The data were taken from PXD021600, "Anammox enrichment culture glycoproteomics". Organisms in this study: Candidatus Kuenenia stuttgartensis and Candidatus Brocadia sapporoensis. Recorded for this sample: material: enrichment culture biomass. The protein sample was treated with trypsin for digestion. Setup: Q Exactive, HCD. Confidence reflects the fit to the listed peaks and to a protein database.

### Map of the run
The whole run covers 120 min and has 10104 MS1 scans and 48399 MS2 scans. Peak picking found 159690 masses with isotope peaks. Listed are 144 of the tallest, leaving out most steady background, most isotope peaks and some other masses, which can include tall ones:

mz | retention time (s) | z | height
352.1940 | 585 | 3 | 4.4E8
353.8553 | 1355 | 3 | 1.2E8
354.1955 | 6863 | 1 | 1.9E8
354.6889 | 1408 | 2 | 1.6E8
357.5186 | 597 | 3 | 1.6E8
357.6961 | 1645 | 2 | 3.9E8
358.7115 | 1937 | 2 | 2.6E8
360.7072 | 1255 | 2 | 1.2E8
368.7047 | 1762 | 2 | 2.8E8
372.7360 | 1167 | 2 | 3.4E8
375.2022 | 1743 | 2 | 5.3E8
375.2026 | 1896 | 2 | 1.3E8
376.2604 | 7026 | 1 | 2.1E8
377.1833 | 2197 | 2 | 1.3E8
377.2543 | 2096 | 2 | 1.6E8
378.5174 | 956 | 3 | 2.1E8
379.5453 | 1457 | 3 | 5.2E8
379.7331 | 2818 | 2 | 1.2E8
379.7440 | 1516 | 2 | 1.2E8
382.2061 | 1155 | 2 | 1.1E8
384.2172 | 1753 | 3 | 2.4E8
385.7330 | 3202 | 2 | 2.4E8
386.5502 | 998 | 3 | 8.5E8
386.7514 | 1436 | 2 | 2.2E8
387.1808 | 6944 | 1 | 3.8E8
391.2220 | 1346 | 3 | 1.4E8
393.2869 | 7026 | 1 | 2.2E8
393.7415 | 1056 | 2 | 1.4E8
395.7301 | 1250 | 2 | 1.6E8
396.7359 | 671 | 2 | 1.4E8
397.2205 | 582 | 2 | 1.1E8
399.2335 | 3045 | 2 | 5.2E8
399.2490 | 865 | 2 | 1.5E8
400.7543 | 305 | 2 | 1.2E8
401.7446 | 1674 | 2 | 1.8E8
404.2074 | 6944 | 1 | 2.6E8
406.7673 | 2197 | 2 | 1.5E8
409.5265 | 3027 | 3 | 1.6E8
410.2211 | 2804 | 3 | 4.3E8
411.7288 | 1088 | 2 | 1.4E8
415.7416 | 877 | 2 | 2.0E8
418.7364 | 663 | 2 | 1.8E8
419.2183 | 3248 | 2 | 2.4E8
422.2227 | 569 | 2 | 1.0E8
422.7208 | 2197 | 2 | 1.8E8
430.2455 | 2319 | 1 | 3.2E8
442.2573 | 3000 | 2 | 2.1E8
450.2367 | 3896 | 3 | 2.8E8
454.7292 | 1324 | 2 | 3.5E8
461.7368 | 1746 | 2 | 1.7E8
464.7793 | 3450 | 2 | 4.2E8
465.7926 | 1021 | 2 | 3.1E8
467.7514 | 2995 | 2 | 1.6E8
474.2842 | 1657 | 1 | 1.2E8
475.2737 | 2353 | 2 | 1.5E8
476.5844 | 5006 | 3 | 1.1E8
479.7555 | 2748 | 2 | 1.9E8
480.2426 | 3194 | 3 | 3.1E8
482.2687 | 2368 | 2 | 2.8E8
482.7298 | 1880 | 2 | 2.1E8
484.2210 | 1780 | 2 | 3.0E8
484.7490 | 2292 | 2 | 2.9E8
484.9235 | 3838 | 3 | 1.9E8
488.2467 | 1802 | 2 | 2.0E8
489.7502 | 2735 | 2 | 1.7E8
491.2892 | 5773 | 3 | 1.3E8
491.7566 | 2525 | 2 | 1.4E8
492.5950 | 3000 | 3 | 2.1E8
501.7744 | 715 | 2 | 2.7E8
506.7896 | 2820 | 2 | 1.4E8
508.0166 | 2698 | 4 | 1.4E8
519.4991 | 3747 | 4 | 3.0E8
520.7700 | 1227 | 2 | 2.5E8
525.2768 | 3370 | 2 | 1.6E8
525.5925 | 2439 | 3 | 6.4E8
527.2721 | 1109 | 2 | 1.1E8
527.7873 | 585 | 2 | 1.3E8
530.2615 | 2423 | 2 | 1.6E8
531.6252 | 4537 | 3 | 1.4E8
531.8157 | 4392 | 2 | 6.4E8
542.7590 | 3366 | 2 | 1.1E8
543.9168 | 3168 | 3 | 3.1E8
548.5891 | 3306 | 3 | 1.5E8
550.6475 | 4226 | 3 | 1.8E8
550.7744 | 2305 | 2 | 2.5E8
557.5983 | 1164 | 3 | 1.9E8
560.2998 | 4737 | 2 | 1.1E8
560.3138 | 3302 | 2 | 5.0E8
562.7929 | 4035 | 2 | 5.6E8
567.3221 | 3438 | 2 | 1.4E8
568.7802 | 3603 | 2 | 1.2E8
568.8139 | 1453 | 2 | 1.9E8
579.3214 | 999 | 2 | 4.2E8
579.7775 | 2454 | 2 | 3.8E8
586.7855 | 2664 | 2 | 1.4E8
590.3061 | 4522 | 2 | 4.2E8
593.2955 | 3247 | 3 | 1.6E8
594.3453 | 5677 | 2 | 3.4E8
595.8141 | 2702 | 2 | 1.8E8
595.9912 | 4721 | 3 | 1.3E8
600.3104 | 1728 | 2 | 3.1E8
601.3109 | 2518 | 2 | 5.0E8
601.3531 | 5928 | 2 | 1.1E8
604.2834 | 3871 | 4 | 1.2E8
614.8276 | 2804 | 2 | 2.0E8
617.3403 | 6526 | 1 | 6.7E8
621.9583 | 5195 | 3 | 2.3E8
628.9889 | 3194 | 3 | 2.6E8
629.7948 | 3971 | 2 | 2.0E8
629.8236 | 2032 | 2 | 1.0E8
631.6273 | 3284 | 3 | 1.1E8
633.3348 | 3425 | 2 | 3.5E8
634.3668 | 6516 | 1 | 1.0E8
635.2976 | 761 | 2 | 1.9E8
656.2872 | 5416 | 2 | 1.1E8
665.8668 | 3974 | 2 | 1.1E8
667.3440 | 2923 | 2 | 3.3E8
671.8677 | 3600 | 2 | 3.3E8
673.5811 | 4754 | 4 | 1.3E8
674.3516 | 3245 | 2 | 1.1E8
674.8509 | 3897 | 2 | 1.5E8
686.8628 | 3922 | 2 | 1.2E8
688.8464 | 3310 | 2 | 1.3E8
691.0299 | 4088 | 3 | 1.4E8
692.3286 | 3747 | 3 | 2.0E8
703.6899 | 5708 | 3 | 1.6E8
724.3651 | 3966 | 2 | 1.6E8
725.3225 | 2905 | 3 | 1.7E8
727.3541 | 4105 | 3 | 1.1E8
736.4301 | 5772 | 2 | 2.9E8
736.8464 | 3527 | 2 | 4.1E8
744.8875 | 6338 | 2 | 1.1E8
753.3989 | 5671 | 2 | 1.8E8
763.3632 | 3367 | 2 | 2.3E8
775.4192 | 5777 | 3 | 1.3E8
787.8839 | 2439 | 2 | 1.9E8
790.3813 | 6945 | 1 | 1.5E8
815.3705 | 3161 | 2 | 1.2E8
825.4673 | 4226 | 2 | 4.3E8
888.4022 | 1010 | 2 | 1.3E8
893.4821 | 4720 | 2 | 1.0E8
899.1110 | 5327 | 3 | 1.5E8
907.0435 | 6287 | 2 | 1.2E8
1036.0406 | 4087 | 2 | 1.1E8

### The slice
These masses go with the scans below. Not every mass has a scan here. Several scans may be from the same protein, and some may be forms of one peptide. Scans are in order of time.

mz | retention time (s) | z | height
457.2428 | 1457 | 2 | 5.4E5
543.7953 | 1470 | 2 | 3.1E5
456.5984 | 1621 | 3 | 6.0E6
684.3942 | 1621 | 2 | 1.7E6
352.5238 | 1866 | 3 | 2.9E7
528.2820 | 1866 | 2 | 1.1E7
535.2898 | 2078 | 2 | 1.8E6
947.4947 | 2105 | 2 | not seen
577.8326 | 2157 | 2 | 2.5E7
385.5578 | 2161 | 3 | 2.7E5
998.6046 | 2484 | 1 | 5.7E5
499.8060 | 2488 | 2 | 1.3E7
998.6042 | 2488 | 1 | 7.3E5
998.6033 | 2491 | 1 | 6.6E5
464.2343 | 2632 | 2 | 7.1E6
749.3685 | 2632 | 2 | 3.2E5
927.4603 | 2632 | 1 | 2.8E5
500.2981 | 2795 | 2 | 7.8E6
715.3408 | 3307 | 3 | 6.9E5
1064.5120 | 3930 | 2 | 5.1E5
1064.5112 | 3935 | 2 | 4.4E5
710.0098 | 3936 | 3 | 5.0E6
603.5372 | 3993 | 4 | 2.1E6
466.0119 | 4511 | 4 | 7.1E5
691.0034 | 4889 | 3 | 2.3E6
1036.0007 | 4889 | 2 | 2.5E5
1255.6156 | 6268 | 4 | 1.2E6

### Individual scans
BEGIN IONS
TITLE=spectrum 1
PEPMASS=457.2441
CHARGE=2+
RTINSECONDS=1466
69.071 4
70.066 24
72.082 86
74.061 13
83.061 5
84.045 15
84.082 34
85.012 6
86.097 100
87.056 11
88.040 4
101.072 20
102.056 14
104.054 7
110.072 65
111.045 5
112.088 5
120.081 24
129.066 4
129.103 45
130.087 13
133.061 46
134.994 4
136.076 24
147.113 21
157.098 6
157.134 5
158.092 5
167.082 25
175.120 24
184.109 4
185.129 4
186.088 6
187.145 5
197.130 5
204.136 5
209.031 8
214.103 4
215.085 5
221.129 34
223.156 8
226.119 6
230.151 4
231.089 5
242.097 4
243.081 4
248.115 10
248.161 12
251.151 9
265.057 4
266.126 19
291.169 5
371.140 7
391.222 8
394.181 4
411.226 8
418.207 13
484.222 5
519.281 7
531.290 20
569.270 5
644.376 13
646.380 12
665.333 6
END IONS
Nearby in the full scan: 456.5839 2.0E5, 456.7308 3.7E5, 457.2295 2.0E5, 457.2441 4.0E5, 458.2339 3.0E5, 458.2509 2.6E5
Interpreted peaks: nothing assigned
Plausible peptides: unknown

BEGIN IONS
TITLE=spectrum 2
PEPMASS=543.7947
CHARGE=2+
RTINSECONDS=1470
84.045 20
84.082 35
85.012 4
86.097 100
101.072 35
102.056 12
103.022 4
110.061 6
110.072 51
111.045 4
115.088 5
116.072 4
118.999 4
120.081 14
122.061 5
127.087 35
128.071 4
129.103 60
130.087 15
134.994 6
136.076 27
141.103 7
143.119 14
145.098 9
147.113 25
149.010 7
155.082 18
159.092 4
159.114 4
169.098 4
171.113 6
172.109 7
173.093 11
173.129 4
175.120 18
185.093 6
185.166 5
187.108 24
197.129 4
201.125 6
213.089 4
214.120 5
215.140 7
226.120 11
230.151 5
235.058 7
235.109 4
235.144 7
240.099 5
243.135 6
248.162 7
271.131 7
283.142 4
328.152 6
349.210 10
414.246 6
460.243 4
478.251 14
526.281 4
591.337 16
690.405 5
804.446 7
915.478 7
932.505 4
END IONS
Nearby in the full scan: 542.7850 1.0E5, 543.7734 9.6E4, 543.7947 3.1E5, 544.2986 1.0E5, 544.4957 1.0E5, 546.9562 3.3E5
Interpreted peaks: 147.113 [y1 +K] | 248.162 [y2 +T] | 349.210 [y3 +T] | 478.251 [y4 +E] | 591.337 [y5 +I] | 690.405 [y6 +V] | 804.446 [y7 +N] | 932.505 [y8 +Q] | 155.082 [b2 +GP] | 283.142 [b3 +Q] | 129.103 [y1-H2O] | 130.087 [y1-NH3] | 230.151 [y2-H2O] | 460.243 [y4-H2O] | 915.478 [y8-NH3] | 127.087 [a2] | 84.045 [immonium E-H2O] | 84.082 [immonium K-NH3] | 86.097 [immonium L/I] | 101.072 [immonium Q] | 102.056 [immonium E]
Plausible peptides:
1. GPQNVIETTK | 0.99
Protein: YbbR-like protein (KsCSTR_11510, Q1PYF6, Kuenenia stuttgartiensis)

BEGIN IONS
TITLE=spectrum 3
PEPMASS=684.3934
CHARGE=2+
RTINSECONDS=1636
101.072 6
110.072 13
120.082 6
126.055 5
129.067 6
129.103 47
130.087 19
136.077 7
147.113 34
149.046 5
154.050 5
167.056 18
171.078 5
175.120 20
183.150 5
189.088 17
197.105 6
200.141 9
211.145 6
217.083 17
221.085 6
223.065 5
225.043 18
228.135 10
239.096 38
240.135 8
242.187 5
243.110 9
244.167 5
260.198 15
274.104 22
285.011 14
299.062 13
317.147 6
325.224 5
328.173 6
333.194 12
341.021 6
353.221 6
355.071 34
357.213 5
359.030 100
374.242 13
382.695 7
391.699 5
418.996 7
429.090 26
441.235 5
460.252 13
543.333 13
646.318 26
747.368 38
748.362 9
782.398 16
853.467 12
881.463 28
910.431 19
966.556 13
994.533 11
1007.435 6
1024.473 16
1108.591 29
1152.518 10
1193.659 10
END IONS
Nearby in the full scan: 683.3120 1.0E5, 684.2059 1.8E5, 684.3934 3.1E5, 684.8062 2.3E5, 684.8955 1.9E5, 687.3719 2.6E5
Interpreted peaks: 147.113 [y1 +K] | 260.198 [y2 +I] | 374.242 [y3 +N] | 328.173 [b3 +GRN] | 782.398 [b8] | 391.699 [b8++] | 881.463 [b9 +V] | 441.235 [b9++] | 1108.591 [b11 +IN] | 129.103 [y1-H2O] | 130.087 [y1-NH3] | 242.187 [y2-H2O] | 357.213 [y3-NH3] | 197.105 [b2-NH3] | 382.695 [b8-H2O++] | 853.467 [a9] | 228.135 [internal GAV] | 101.072 [immonium Q]
Plausible peptides:
1. GRNPQTGAVINIK | 0.99
Protein: DNA-binding protein HU-alpha (hup, Q1Q4Q2, Kuenenia stuttgartiensis)
Another precursor seems to contribute: SEGANYTGEGVER [z=2] - 175.120 [y1] | 217.083 [b2] | 274.104 [b3] | 460.252 [y4] | 646.318 [y6] | 747.368 [y7] | 910.431 [y8] | 1024.473 [y9]

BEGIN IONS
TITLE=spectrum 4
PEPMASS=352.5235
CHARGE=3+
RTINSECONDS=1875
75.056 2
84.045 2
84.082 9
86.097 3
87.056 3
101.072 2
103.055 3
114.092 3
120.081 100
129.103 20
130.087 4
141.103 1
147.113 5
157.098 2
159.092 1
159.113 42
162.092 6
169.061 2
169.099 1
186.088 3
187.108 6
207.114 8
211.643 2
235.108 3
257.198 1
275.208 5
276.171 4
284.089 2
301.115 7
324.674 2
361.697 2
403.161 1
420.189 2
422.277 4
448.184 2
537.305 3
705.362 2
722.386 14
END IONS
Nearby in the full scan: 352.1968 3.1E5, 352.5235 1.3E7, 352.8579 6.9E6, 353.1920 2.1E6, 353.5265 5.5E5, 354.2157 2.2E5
Interpreted peaks: 147.113 [y1 +K] | 275.208 [y2 +K] | 422.277 [y3 +F] | 211.643 [y3++] | 537.305 [y4 +D] | 722.386 [y6 +GQ] | 361.697 [y6++] | 235.108 [b2 +FS] | 129.103 [y1-H2O] | 130.087 [y1-NH3] | 257.198 [y2-H2O] | 324.674 [y5-NH3++] | 705.362 [y6-NH3] | 207.114 [a2] | 157.098 [internal VG] | 159.113 [internal SV-CO] | 169.099 [internal SV-H2O] | 186.088 [internal GQ] | 187.108 [internal SV] | 276.171 [internal FK] | 301.115 [internal GQD] | 448.184 [internal GQDF] | 84.045 [immonium Q-NH3] | 84.082 [immonium K-NH3] | 101.072 [immonium Q] | 120.081 [immonium F]
Plausible peptides:
1. FSVGQDFKK | 0.99
Protein: DNA-binding protein HU-alpha (hup, Q1Q4Q2, Kuenenia stuttgartiensis)

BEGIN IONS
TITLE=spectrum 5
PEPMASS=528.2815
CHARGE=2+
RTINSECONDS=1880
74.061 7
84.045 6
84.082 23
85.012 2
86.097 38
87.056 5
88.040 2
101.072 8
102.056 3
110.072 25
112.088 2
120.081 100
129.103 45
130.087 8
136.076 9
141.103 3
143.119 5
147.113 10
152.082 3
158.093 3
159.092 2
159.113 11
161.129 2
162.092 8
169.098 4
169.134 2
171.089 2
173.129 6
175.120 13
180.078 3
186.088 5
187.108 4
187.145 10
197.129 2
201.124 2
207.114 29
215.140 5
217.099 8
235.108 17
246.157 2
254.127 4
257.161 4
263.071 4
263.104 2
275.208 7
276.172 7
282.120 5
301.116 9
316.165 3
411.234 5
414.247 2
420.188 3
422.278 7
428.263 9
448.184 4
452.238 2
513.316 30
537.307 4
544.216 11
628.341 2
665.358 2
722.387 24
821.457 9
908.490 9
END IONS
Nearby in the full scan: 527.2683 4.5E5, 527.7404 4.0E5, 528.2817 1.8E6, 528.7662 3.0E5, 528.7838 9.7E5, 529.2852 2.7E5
The same neutral mass as scan 4, in a different charge state and at about the same time. The peaks in common include that scan's b2, y1, y2, y3, y4 and y6.
Interpreted peaks: 147.113 [y1 +K] | 275.208 [y2 +K] | 422.278 [y3 +F] | 537.307 [y4 +D] | 665.358 [y5 +Q] | 722.387 [y6 +G] | 821.457 [y7 +V] | 411.234 [y7++] | 908.490 [y8 +S] | 235.108 [b2 +FS] | 129.103 [y1-H2O] | 130.087 [y1-NH3] | 217.099 [b2-H2O] | 316.165 [b3-H2O] | 207.114 [a2] | 301.116 [internal GQD] | 448.184 [internal GQDF] | 84.045 [immonium Q-NH3] | 84.082 [immonium K-NH3] | 88.040 [immonium D] | 101.072 [immonium Q] | 120.081 [immonium F]
Plausible peptides:
1. FSVGQDFKK | 0.99
Protein: DNA-binding protein HU-alpha (hup, Q1Q4Q2, Kuenenia stuttgartiensis)

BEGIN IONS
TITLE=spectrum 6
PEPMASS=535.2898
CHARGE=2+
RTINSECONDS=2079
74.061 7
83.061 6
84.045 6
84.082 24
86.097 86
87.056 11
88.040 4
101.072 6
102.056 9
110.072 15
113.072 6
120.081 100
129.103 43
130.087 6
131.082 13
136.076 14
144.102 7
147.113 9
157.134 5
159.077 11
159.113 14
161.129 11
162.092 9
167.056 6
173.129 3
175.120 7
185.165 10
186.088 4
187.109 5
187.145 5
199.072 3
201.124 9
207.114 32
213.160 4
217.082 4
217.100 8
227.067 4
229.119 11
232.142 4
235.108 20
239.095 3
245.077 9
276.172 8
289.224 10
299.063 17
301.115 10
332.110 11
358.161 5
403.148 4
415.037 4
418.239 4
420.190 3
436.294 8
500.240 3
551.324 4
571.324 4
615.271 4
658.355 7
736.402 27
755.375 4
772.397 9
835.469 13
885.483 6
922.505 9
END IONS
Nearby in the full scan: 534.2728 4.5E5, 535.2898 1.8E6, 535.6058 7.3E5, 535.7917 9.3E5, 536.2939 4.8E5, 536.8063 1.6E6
Compared with scan 4, the neutral mass is about 14.02 Da heavier. Shared peaks include that scan's b2 and y1. Shifted by that mass: that scan's y2 to 289.224, y3 to 436.294, y4 to 551.324, y6 to 736.402.
Interpreted peaks: 147.113 [y1 +K] | 289.224 [y2 +K[Methyl]] | 436.294 [y3 +F] | 551.324 [y4 +D] | 736.402 [y6 +GQ] | 835.469 [y7 +V] | 418.239 [y7++] | 922.505 [y8 +S] | 235.108 [b2 +FS] | 129.103 [y1-H2O] | 130.087 [y1-NH3] | 217.100 [b2-H2O] | 207.114 [a2] | 301.115 [internal GQD] | 84.045 [immonium Q-NH3] | 84.082 [immonium K-NH3] | 88.040 [immonium D] | 101.072 [immonium Q] | 120.081 [immonium F]
Plausible peptides:
1. FSVGQDFK[Methyl]K | 0.90
Protein: DNA-binding protein HU-alpha (hup, Q1Q4Q2, Kuenenia stuttgartiensis)

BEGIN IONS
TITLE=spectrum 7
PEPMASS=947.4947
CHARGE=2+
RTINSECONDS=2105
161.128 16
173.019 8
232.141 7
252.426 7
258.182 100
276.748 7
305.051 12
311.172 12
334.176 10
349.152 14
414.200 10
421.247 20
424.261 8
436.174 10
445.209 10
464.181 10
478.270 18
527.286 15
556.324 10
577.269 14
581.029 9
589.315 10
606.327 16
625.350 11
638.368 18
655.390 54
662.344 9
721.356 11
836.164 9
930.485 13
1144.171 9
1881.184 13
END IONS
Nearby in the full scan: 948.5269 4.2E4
Interpreted peaks: nothing assigned
Plausible peptides: none found

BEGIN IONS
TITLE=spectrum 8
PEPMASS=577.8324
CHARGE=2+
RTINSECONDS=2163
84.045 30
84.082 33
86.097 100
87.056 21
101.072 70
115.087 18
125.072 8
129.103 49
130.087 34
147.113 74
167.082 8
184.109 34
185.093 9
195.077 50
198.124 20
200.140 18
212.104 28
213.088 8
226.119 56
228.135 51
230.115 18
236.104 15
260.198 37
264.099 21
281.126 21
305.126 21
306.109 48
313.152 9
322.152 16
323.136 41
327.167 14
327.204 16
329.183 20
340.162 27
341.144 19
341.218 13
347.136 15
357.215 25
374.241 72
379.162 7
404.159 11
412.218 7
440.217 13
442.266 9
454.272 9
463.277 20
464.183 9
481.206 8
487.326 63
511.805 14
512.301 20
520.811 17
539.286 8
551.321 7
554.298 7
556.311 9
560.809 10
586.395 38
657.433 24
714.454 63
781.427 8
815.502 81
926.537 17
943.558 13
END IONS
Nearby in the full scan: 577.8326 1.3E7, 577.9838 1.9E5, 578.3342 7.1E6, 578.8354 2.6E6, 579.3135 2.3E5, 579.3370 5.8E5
Compared with scan 3, this peptide measures about 213.12 Da lighter. Recurring here: that scan's y1, y2 and y3.
Interpreted peaks: 147.113 [y1 +K] | 260.198 [y2 +I] | 374.241 [y3 +N] | 487.326 [y4 +I] | 586.395 [y5 +V] | 657.433 [y6 +A] | 714.454 [y7 +G] | 815.502 [y8 +T] | 943.558 [y9 +Q] | 520.811 [y10++ +P] | 212.104 [b2 +NP] | 340.162 [b3 +Q] | 781.427 [b8] | 129.103 [y1-H2O] | 130.087 [y1-NH3] | 357.215 [y3-NH3] | 926.537 [y9-NH3] | 463.277 [y9-H2O++] | 511.805 [y10-H2O++] | 512.301 [y10-NH3++] | 195.077 [b2-NH3] | 322.152 [b3-H2O] | 323.136 [b3-NH3] | 481.206 [b5-NH3] | 87.056 [a1] | 184.109 [a2] | 198.124 [internal PQ-CO] | 200.140 [internal IN-CO] | 226.119 [internal PQ] | 228.135 [internal IN] | 230.115 [internal QT] | 327.167 [internal PQT] | 327.204 [internal VIN] | 329.183 [internal TGAV] | 341.218 [internal INI] | 554.298 [internal PQTGAV] | 84.045 [immonium Q-NH3] | 84.082 [immonium K-NH3] | 86.097 [immonium L/I] | 101.072 [immonium Q]
Plausible peptides:
1. NPQTGAVINIK | 0.99
Protein: DNA-binding protein HU-alpha (hup, Q1Q4Q2, Kuenenia stuttgartiensis)

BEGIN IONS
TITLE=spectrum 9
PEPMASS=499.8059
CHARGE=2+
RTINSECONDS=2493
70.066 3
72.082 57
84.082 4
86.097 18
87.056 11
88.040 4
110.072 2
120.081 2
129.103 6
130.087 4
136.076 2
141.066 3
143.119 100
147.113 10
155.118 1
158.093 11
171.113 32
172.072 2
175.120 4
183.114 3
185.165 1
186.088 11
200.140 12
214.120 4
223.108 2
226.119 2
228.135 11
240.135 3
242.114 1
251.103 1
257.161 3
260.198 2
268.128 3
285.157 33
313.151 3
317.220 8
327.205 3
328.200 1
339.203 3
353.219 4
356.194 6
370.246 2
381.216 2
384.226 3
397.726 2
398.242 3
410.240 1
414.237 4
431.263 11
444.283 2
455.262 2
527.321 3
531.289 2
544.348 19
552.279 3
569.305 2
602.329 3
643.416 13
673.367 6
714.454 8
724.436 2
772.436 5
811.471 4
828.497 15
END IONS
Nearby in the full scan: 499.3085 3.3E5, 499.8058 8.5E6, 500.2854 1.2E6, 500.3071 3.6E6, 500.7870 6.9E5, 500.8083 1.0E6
Interpreted peaks: 147.113 [y1 +K] | 260.198 [y2 +I] | 317.220 [y3 +G] | 431.263 [y4 +N] | 544.348 [y5 +L] | 643.416 [y6 +V] | 714.454 [y7 +A] | 828.497 [y8 +N] | 171.113 [b2 +AV] | 285.157 [b3 +N] | 356.194 [b4 +A] | 455.262 [b5 +V] | 129.103 [y1-H2O] | 130.087 [y1-NH3] | 414.237 [y4-NH3] | 527.321 [y5-NH3] | 811.471 [y8-NH3] | 268.128 [b3-NH3] | 143.119 [a2] | 257.161 [a3] | 328.200 [a4] | 158.093 [internal NA-CO] | 172.072 [internal NG] | 186.088 [internal NA] | 214.120 [internal VN] | 384.226 [internal VNAV] | 72.082 [immonium V] | 84.082 [immonium K-NH3] | 86.097 [immonium L/I] | 87.056 [immonium N]
Plausible peptides:
1. AVNAVLNGIK | 0.99
Protein: DNA-binding protein HU-alpha (hup, Q1Q4Q2, Kuenenia stuttgartiensis)
Another precursor seems to contribute: NLVAAGLADR [z=2] - 175.120 [y1] | 228.135 [b2] | 327.205 [b3] | 398.242 [b4] | 531.289 [y5] | 602.329 [y6] | 673.367 [y7] | 772.436 [y8]

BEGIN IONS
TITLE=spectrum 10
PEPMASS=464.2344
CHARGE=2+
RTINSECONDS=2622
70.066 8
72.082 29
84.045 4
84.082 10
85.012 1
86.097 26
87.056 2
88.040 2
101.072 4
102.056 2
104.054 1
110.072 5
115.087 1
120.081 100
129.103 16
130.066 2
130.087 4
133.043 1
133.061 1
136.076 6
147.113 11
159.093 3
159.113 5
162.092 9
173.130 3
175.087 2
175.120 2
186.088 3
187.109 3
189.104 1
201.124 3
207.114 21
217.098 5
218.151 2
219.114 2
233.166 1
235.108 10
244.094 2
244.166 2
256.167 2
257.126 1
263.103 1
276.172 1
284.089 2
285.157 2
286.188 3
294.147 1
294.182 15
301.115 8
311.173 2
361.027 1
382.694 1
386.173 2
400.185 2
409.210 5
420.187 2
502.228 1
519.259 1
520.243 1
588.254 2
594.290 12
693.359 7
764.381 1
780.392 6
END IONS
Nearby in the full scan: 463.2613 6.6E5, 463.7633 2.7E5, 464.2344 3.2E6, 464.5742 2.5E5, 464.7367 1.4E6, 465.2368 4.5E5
Relative to scan 5, this peptide measures about 128.09 Da lighter. Shared peaks include scan 5's b2 and y1. Moved by the same mass: scan 5's y3 to 294.182 (y2 here), y4 to 409.210 (y3 here), y6 to 594.290 (y5 here), y7 to 693.359 (y6 here), y8 to 780.392 (y7 here).
Interpreted peaks: 147.113 [y1 +K] | 294.182 [y2 +F] | 409.210 [y3 +D] | 594.290 [y5 +GQ] | 693.359 [y6 +V] | 780.392 [y7 +S] | 235.108 [b2 +FS] | 519.259 [b5 +VGQ] | 129.103 [y1-H2O] | 130.087 [y1-NH3] | 276.172 [y2-H2O] | 520.243 [y4-NH3] | 217.098 [b2-H2O] | 502.228 [b5-NH3] | 207.114 [a2] | 159.113 [internal SV-CO] | 186.088 [internal GQ] | 187.109 [internal SV] | 244.094 [internal QD] | 263.103 [internal DF] | 285.157 [internal VGQ] | 301.115 [internal GQD] | 400.185 [internal VGQD] | 72.082 [immonium V] | 84.045 [immonium Q-NH3] | 84.082 [immonium K-NH3] | 88.040 [immonium D] | 101.072 [immonium Q] | 120.081 [immonium F]
Plausible peptides:
1. FSVGQDFK | 0.99
Protein: DNA-binding protein HU-alpha (hup, Q1Q4Q2, Kuenenia stuttgartiensis)

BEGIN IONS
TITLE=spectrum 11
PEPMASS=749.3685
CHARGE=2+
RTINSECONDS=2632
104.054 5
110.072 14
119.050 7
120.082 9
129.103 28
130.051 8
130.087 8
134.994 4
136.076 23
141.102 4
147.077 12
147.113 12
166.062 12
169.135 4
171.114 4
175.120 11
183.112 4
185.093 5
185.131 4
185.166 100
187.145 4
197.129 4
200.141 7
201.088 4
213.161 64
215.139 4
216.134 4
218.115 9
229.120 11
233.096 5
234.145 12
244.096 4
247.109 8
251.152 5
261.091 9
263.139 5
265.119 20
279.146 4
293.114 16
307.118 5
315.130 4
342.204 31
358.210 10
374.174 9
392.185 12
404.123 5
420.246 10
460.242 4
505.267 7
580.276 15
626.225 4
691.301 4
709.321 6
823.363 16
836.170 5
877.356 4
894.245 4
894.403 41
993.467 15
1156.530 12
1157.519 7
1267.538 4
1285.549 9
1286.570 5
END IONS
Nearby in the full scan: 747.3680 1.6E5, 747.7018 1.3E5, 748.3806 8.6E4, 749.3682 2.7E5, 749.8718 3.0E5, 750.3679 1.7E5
Interpreted peaks: 147.113 [y1 +K] | 234.145 [y2 +S] | 420.246 [y4 +SV] | 580.276 [y5 +C[Carbamidomethyl]] | 709.321 [y6 +E] | 823.363 [y7 +N] | 894.403 [y8 +A] | 993.467 [y9 +V] | 1156.530 [y10 +Y] | 213.161 [b2 +LV] | 342.204 [b3 +E] | 505.267 [b4 +Y] | 129.103 [y1-H2O] | 130.087 [y1-NH3] | 216.134 [y2-H2O] | 691.301 [y6-H2O] | 185.166 [a2] | 171.114 [internal VA] | 229.120 [internal VE] | 244.096 [internal NE] | 263.139 [internal YV] | 265.119 [internal EY-CO] | 293.114 [internal EY] | 315.130 [internal ANE] | 374.174 [internal VEY-H2O] | 392.185 [internal VEY] | 404.123 [internal NEC[Carbamidomethyl]] | 136.076 [immonium Y]
Plausible peptides:
1. LVEYVANEC[Carbamidomethyl]SVSK | 0.99
Protein: DNA-binding protein HU-alpha (hup, Q1Q4Q2, Kuenenia stuttgartiensis)

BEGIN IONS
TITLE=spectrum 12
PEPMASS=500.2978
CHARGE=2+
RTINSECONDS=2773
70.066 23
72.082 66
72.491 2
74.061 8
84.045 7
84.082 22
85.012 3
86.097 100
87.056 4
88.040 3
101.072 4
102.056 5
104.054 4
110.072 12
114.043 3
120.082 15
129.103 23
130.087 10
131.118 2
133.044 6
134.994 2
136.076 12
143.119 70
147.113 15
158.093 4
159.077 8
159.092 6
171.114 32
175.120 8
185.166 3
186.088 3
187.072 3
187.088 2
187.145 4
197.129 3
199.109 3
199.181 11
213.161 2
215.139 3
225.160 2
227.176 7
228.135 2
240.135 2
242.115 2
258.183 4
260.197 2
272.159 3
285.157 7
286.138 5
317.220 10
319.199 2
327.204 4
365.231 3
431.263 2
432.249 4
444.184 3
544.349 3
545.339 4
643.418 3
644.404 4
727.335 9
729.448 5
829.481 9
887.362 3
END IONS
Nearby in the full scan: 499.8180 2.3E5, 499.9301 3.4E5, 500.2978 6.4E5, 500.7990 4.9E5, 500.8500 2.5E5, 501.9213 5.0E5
Against scan 9, this peptide measures about 0.98 Da heavier. Recurring here: scan 9's b2, b3, y1, y2 and y3. Shifted by that mass: scan 9's y4 to 432.249, y6 to 644.404, y8 to 829.481.
Interpreted peaks: 147.113 [y1 +K] | 260.197 [y2 +I] | 317.220 [y3 +G] | 432.249 [y4 +N[Deamidated]] | 644.404 [y6 +VL] | 829.481 [y8 +NA] | 171.114 [b2 +AV] | 285.157 [b3 +N] | 129.103 [y1-H2O] | 130.087 [y1-NH3] | 143.119 [a2] | 158.093 [internal NA-CO] | 185.166 [internal VL-CO] | 186.088 [internal NA] | 213.161 [internal VL] | 72.082 [immonium V] | 84.082 [immonium K-NH3] | 86.097 [immonium L/I] | 87.056 [immonium N]
Plausible peptides:
1. AVNAVLN[Deamidated]GIK | 0.75
2. AVN[Deamidated]AVLNGIK | 0.15
The fragments leave the site open.
Protein: DNA-binding protein HU-alpha (hup, Q1Q4Q2, Kuenenia stuttgartiensis)

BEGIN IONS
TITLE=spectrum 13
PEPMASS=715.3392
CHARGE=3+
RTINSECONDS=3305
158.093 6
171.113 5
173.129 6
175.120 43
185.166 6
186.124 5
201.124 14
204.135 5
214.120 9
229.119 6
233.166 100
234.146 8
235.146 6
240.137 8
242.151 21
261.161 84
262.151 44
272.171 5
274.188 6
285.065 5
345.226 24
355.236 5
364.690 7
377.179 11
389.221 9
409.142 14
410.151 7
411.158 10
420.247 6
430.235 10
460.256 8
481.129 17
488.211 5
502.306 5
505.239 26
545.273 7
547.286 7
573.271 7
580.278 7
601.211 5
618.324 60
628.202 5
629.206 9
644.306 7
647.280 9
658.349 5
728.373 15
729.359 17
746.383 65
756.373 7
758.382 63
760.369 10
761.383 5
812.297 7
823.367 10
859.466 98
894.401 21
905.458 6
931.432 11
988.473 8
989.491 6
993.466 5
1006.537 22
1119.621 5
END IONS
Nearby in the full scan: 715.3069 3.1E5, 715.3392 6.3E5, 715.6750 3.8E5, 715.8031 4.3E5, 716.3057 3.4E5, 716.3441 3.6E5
Against scan 11, the neutral mass is about 646.27 Da heavier. Shared peaks include scan 11's y2, y4, y5, y7, y8 and y9. Shifted by that mass: that scan's b3 to 988.473 (b8 here).
Interpreted peaks: 234.146 [y2 +SK] | 420.247 [y4 +SV] | 580.278 [y5 +C[Carbamidomethyl]] | 823.367 [y7 +NE] | 894.401 [y8 +A] | 993.466 [y9 +V] | 647.280 [b5] | 760.369 [b6 +L] | 988.473 [b8 +VE]
Plausible peptides:
1. M[Oxidation]NKQELVEYVANEC[Carbamidomethyl]SVSK | 0.90
Protein: DNA-binding protein HU-alpha (hup, Q1Q4Q2, Kuenenia stuttgartiensis)

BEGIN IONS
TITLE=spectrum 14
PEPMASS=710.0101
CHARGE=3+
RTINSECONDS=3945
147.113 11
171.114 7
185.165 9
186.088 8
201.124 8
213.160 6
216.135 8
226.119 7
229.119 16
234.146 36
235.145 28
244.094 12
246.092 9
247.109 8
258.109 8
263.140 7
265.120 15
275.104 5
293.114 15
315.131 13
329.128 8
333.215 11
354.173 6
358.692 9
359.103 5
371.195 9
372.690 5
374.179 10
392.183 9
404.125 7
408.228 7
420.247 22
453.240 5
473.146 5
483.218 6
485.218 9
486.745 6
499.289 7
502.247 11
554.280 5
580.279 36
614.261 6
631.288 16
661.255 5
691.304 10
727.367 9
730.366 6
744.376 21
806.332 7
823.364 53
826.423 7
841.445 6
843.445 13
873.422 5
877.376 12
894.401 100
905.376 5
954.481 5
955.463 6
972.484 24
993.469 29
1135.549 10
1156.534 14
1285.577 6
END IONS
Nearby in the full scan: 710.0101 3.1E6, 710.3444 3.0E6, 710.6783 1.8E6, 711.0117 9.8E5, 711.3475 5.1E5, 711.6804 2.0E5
Against scan 13, this peptide measures about 15.99 Da lighter. Shared peaks include that scan's y2, y4, y5, y7, y8 and y9. Moved by the same mass: that scan's b5 to 631.288, b6 to 744.376, b8 to 972.484.
Interpreted peaks: 147.113 [y1 +K] | 234.146 [y2 +S] | 333.215 [y3 +V] | 420.247 [y4 +S] | 580.279 [y5 +C[Carbamidomethyl]] | 823.364 [y7 +NE] | 894.401 [y8 +A] | 993.469 [y9 +V] | 1156.534 [y10 +Y] | 1285.577 [y11 +E] | 246.092 [b2 +MN] | 502.247 [b4 +KQ] | 631.288 [b5 +E] | 744.376 [b6 +L] | 372.690 [b6++] | 843.445 [b7 +V] | 972.484 [b8 +E] | 486.745 [b8++] | 1135.549 [b9 +Y] | 216.135 [y2-H2O] | 691.304 [y6-H2O] | 806.332 [y7-NH3] | 877.376 [y8-NH3] | 485.218 [b4-NH3] | 614.261 [b5-NH3] | 826.423 [b7-NH3] | 954.481 [b8-H2O] | 955.463 [b8-NH3] | 171.114 [internal VA] | 185.165 [internal LV-CO] | 186.088 [internal AN] | 201.124 [internal VE-CO] | 213.160 [internal LV] | 229.119 [internal VE] | 235.145 [internal YV-CO] | 244.094 [internal NE] | 258.109 [internal QE] | 263.140 [internal YV] | 265.120 [internal EY-CO] | 275.104 [internal EY-H2O] | 293.114 [internal EY] | 315.131 [internal ANE] | 371.195 [internal QEL] | 392.183 [internal VEY] | 404.125 [internal NEC[Carbamidomethyl]] | 499.289 [internal KQEL]
Plausible peptides:
1. MNKQELVEYVANEC[Carbamidomethyl]SVSK | 0.99
Protein: DNA-binding protein HU-alpha (hup, Q1Q4Q2, Kuenenia stuttgartiensis)

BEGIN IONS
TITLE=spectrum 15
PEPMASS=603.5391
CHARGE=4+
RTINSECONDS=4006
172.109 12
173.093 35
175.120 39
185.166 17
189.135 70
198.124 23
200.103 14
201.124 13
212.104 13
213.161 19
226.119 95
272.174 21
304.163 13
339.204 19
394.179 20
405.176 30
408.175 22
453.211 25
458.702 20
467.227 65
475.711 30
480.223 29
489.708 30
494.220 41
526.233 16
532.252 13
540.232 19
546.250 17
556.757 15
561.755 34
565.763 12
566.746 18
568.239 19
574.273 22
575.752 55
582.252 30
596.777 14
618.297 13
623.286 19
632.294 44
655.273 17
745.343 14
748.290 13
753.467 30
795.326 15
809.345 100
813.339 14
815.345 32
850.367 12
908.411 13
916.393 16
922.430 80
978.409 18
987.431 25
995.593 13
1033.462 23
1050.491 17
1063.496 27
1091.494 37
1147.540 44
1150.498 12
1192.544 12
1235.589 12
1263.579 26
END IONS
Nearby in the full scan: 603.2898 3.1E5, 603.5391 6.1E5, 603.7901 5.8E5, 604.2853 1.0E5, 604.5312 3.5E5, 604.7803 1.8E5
Interpreted peaks: nothing assigned
Plausible peptides: unknown

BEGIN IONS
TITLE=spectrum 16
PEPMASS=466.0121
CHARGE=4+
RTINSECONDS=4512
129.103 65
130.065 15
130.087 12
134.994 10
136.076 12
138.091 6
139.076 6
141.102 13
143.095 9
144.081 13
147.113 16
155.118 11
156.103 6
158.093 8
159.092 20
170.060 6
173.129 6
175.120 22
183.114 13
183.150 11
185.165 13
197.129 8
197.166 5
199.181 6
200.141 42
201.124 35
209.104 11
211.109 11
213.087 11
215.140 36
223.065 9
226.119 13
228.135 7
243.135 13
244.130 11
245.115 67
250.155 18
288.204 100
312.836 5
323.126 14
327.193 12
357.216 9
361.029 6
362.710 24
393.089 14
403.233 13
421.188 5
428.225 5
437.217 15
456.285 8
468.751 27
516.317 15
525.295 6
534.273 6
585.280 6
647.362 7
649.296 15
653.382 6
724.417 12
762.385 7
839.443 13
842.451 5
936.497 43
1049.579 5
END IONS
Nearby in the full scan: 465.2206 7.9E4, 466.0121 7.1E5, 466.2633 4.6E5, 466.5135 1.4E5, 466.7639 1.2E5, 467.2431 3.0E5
Interpreted peaks: 175.120 [y1 +R] | 288.204 [y2 +I] | 403.233 [y3 +D] | 516.317 [y4 +L] | 653.382 [y5 +H] | 327.193 [y5++] | 724.417 [y6 +A] | 362.710 [y6++] | 839.443 [y7 +D] | 936.497 [y8 +P] | 468.751 [y8++] | 312.836 [y8+++] | 1049.579 [y9 +L] | 525.295 [y9++] | 228.135 [b2 +NL] | 158.093 [y1-NH3] | 211.109 [b2-NH3] | 200.141 [a2] | 357.216 [internal DKL] | 421.188 [internal PDAH] | 437.217 [internal DAHL] | 456.285 [internal IVDK] | 534.273 [internal PDAHL] | 649.296 [internal PDAHLD]
Plausible peptides:
1. NLEIVDKLPDAHLDIR | 0.99
Protein: YbbR-like protein (KsCSTR_11510, Q1PYF6, Kuenenia stuttgartiensis)

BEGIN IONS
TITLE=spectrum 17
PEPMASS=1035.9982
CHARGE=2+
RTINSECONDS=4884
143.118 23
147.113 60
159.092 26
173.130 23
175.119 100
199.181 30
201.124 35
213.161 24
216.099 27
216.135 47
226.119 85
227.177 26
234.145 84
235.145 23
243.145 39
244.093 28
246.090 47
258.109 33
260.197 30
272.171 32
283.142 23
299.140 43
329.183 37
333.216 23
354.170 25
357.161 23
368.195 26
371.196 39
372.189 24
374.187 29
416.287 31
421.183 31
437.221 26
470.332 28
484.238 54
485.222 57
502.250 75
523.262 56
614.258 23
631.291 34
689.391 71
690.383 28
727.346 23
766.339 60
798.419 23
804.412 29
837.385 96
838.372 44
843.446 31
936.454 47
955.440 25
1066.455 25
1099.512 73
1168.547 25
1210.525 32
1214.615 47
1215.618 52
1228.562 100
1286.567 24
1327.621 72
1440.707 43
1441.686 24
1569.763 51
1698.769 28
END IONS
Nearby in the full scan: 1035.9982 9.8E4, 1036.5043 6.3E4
Relative to scan 14, this peptide measures about 57.03 Da lighter. Recurring here: that scan's b2, b4, b5, b7, y1, y2 and y3. Shifted by that mass: that scan's y5 to 523.262, y7 to 766.339, y8 to 837.385, y9 to 936.454, y10 to 1099.512.
Interpreted peaks: 147.113 [y1 +K] | 234.145 [y2 +S] | 333.216 [y3 +V] | 523.262 [y5 +CS] | 766.339 [y7 +NE] | 837.385 [y8 +A] | 936.454 [y9 +V] | 1099.512 [y10 +Y] | 1228.562 [y11 +E] | 1327.621 [y12 +V] | 1440.707 [y13 +L] | 1569.763 [y14 +E] | 246.090 [b2 +MN] | 374.187 [b3 +K] | 502.250 [b4 +Q] | 631.291 [b5 +E] | 843.446 [b7 +LV] | 216.135 [y2-H2O] | 1210.525 [y11-H2O] | 357.161 [b3-NH3] | 484.238 [b4-H2O] | 485.222 [b4-NH3] | 614.258 [b5-NH3] | 727.346 [b6-NH3] | 955.440 [b8-NH3] | 213.161 [internal LV] | 216.099 [internal NE-CO] | 243.145 [internal NK] | 244.093 [internal NE] | 258.109 [internal QE] | 371.196 [internal QEL]
Plausible peptides:
1. MNKQELVEYVANECSVSK | 0.99
Protein: DNA-binding protein HU-alpha (hup, Q1Q4Q2, Kuenenia stuttgartiensis)

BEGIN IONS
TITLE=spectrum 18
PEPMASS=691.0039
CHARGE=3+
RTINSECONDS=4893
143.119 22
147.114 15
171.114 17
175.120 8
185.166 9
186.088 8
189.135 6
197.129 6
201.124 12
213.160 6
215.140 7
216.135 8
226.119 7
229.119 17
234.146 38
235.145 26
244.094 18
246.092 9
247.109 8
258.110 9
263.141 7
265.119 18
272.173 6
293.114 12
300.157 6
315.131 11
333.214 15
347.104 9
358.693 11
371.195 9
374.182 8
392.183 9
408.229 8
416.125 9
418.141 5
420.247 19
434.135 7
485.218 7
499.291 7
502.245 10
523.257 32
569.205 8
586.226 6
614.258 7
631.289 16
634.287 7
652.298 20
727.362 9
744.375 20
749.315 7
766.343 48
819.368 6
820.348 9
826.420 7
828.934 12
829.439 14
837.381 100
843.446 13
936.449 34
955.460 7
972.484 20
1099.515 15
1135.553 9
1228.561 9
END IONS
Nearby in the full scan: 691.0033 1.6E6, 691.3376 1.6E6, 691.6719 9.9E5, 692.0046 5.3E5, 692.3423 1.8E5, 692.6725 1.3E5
Same neutral mass as scan 17, at another charge and at about the same time. The peaks in common include scan 17's y2, y3, y5, y7, y8, y9, y10 and y11.
Interpreted peaks: 147.114 [y1 +K] | 234.146 [y2 +S] | 333.214 [y3 +V] | 420.247 [y4 +S] | 523.257 [y5 +C] | 652.298 [y6 +E] | 766.343 [y7 +N] | 837.381 [y8 +A] | 936.449 [y9 +V] | 1099.515 [y10 +Y] | 1228.561 [y11 +E] | 246.092 [b2 +MN] | 502.245 [b4 +KQ] | 631.289 [b5 +E] | 744.375 [b6 +L] | 843.446 [b7 +V] | 972.484 [b8 +E] | 1135.553 [b9 +Y] | 216.135 [y2-H2O] | 634.287 [y6-H2O] | 749.315 [y7-NH3] | 819.368 [y8-H2O] | 820.348 [y8-NH3] | 485.218 [b4-NH3] | 614.258 [b5-NH3] | 826.420 [b7-NH3] | 955.460 [b8-NH3] | 143.119 [internal VA-CO] | 171.114 [internal VA] | 185.166 [internal LV-CO] | 186.088 [internal AN] | 201.124 [internal VE-CO] | 213.160 [internal LV] | 229.119 [internal VE] | 235.145 [internal YV-CO] | 244.094 [internal NE] | 258.110 [internal QE] | 263.141 [internal YV] | 265.119 [internal EY-CO] | 293.114 [internal EY] | 315.131 [internal ANE] | 347.104 [internal NEC] | 371.195 [internal QEL] | 392.183 [internal VEY] | 418.141 [internal ANEC] | 434.135 [internal NECS] | 499.291 [internal KQEL]
Plausible peptides:
1. MNKQELVEYVANECSVSK | 0.99
Protein: DNA-binding protein HU-alpha (hup, Q1Q4Q2, Kuenenia stuttgartiensis)

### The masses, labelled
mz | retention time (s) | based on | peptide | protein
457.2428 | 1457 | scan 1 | not assigned | -
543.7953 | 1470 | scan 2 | GPQNVIETTK | YbbR-like protein (Q1PYF6)
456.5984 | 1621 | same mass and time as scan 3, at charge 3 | GRNPQTGAVINIK | hup
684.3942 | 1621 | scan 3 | GRNPQTGAVINIK | hup
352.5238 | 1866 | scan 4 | FSVGQDFKK | hup
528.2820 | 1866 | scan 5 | FSVGQDFKK | hup
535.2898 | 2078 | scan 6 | FSVGQDFK[Methyl]K | hup
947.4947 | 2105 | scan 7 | not assigned | -
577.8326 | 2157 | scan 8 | NPQTGAVINIK | hup
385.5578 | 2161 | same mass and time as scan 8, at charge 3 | NPQTGAVINIK | hup
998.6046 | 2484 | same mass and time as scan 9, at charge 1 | AVNAVLNGIK | hup
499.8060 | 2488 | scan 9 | AVNAVLNGIK | hup
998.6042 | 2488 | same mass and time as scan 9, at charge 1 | AVNAVLNGIK | hup
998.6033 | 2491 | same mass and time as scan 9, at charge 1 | AVNAVLNGIK | hup
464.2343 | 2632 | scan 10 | FSVGQDFK | hup
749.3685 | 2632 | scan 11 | LVEYVANEC[Carbamidomethyl]SVSK | hup
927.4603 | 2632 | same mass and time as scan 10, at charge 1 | FSVGQDFK | hup
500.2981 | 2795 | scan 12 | AVNAVLN[Deamidated]GIK (site uncertain) | hup
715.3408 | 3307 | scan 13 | M[Oxidation]NKQELVEYVANEC[Carbamidomethyl]SVSK | hup
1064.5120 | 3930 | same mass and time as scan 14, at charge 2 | MNKQELVEYVANEC[Carbamidomethyl]SVSK | hup
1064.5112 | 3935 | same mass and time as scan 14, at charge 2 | MNKQELVEYVANEC[Carbamidomethyl]SVSK | hup
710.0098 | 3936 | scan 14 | MNKQELVEYVANEC[Carbamidomethyl]SVSK | hup
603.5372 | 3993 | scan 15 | not assigned | -
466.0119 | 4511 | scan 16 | NLEIVDKLPDAHLDIR | YbbR-like protein (Q1PYF6)
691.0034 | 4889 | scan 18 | MNKQELVEYVANECSVSK | hup
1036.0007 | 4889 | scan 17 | MNKQELVEYVANECSVSK | hup
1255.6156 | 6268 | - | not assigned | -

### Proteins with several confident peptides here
- Scans 2 and 16: 2 peptides of YbbR-like protein (KsCSTR_11510, Q1PYF6, Kuenenia stuttgartiensis). These scans cover residues 65-74 and 310-325 of its 336 residues.
- Scans 3, 4, 5, 6, 8, 9, 10, 11, 12, 13, 14, 17 and 18: 7 peptides of DNA-binding protein HU-alpha (hup, Q1Q4Q2, Kuenenia stuttgartiensis). These scans cover residues 1-18, 24-33, 60-72 and 79-87 of its 103 residues.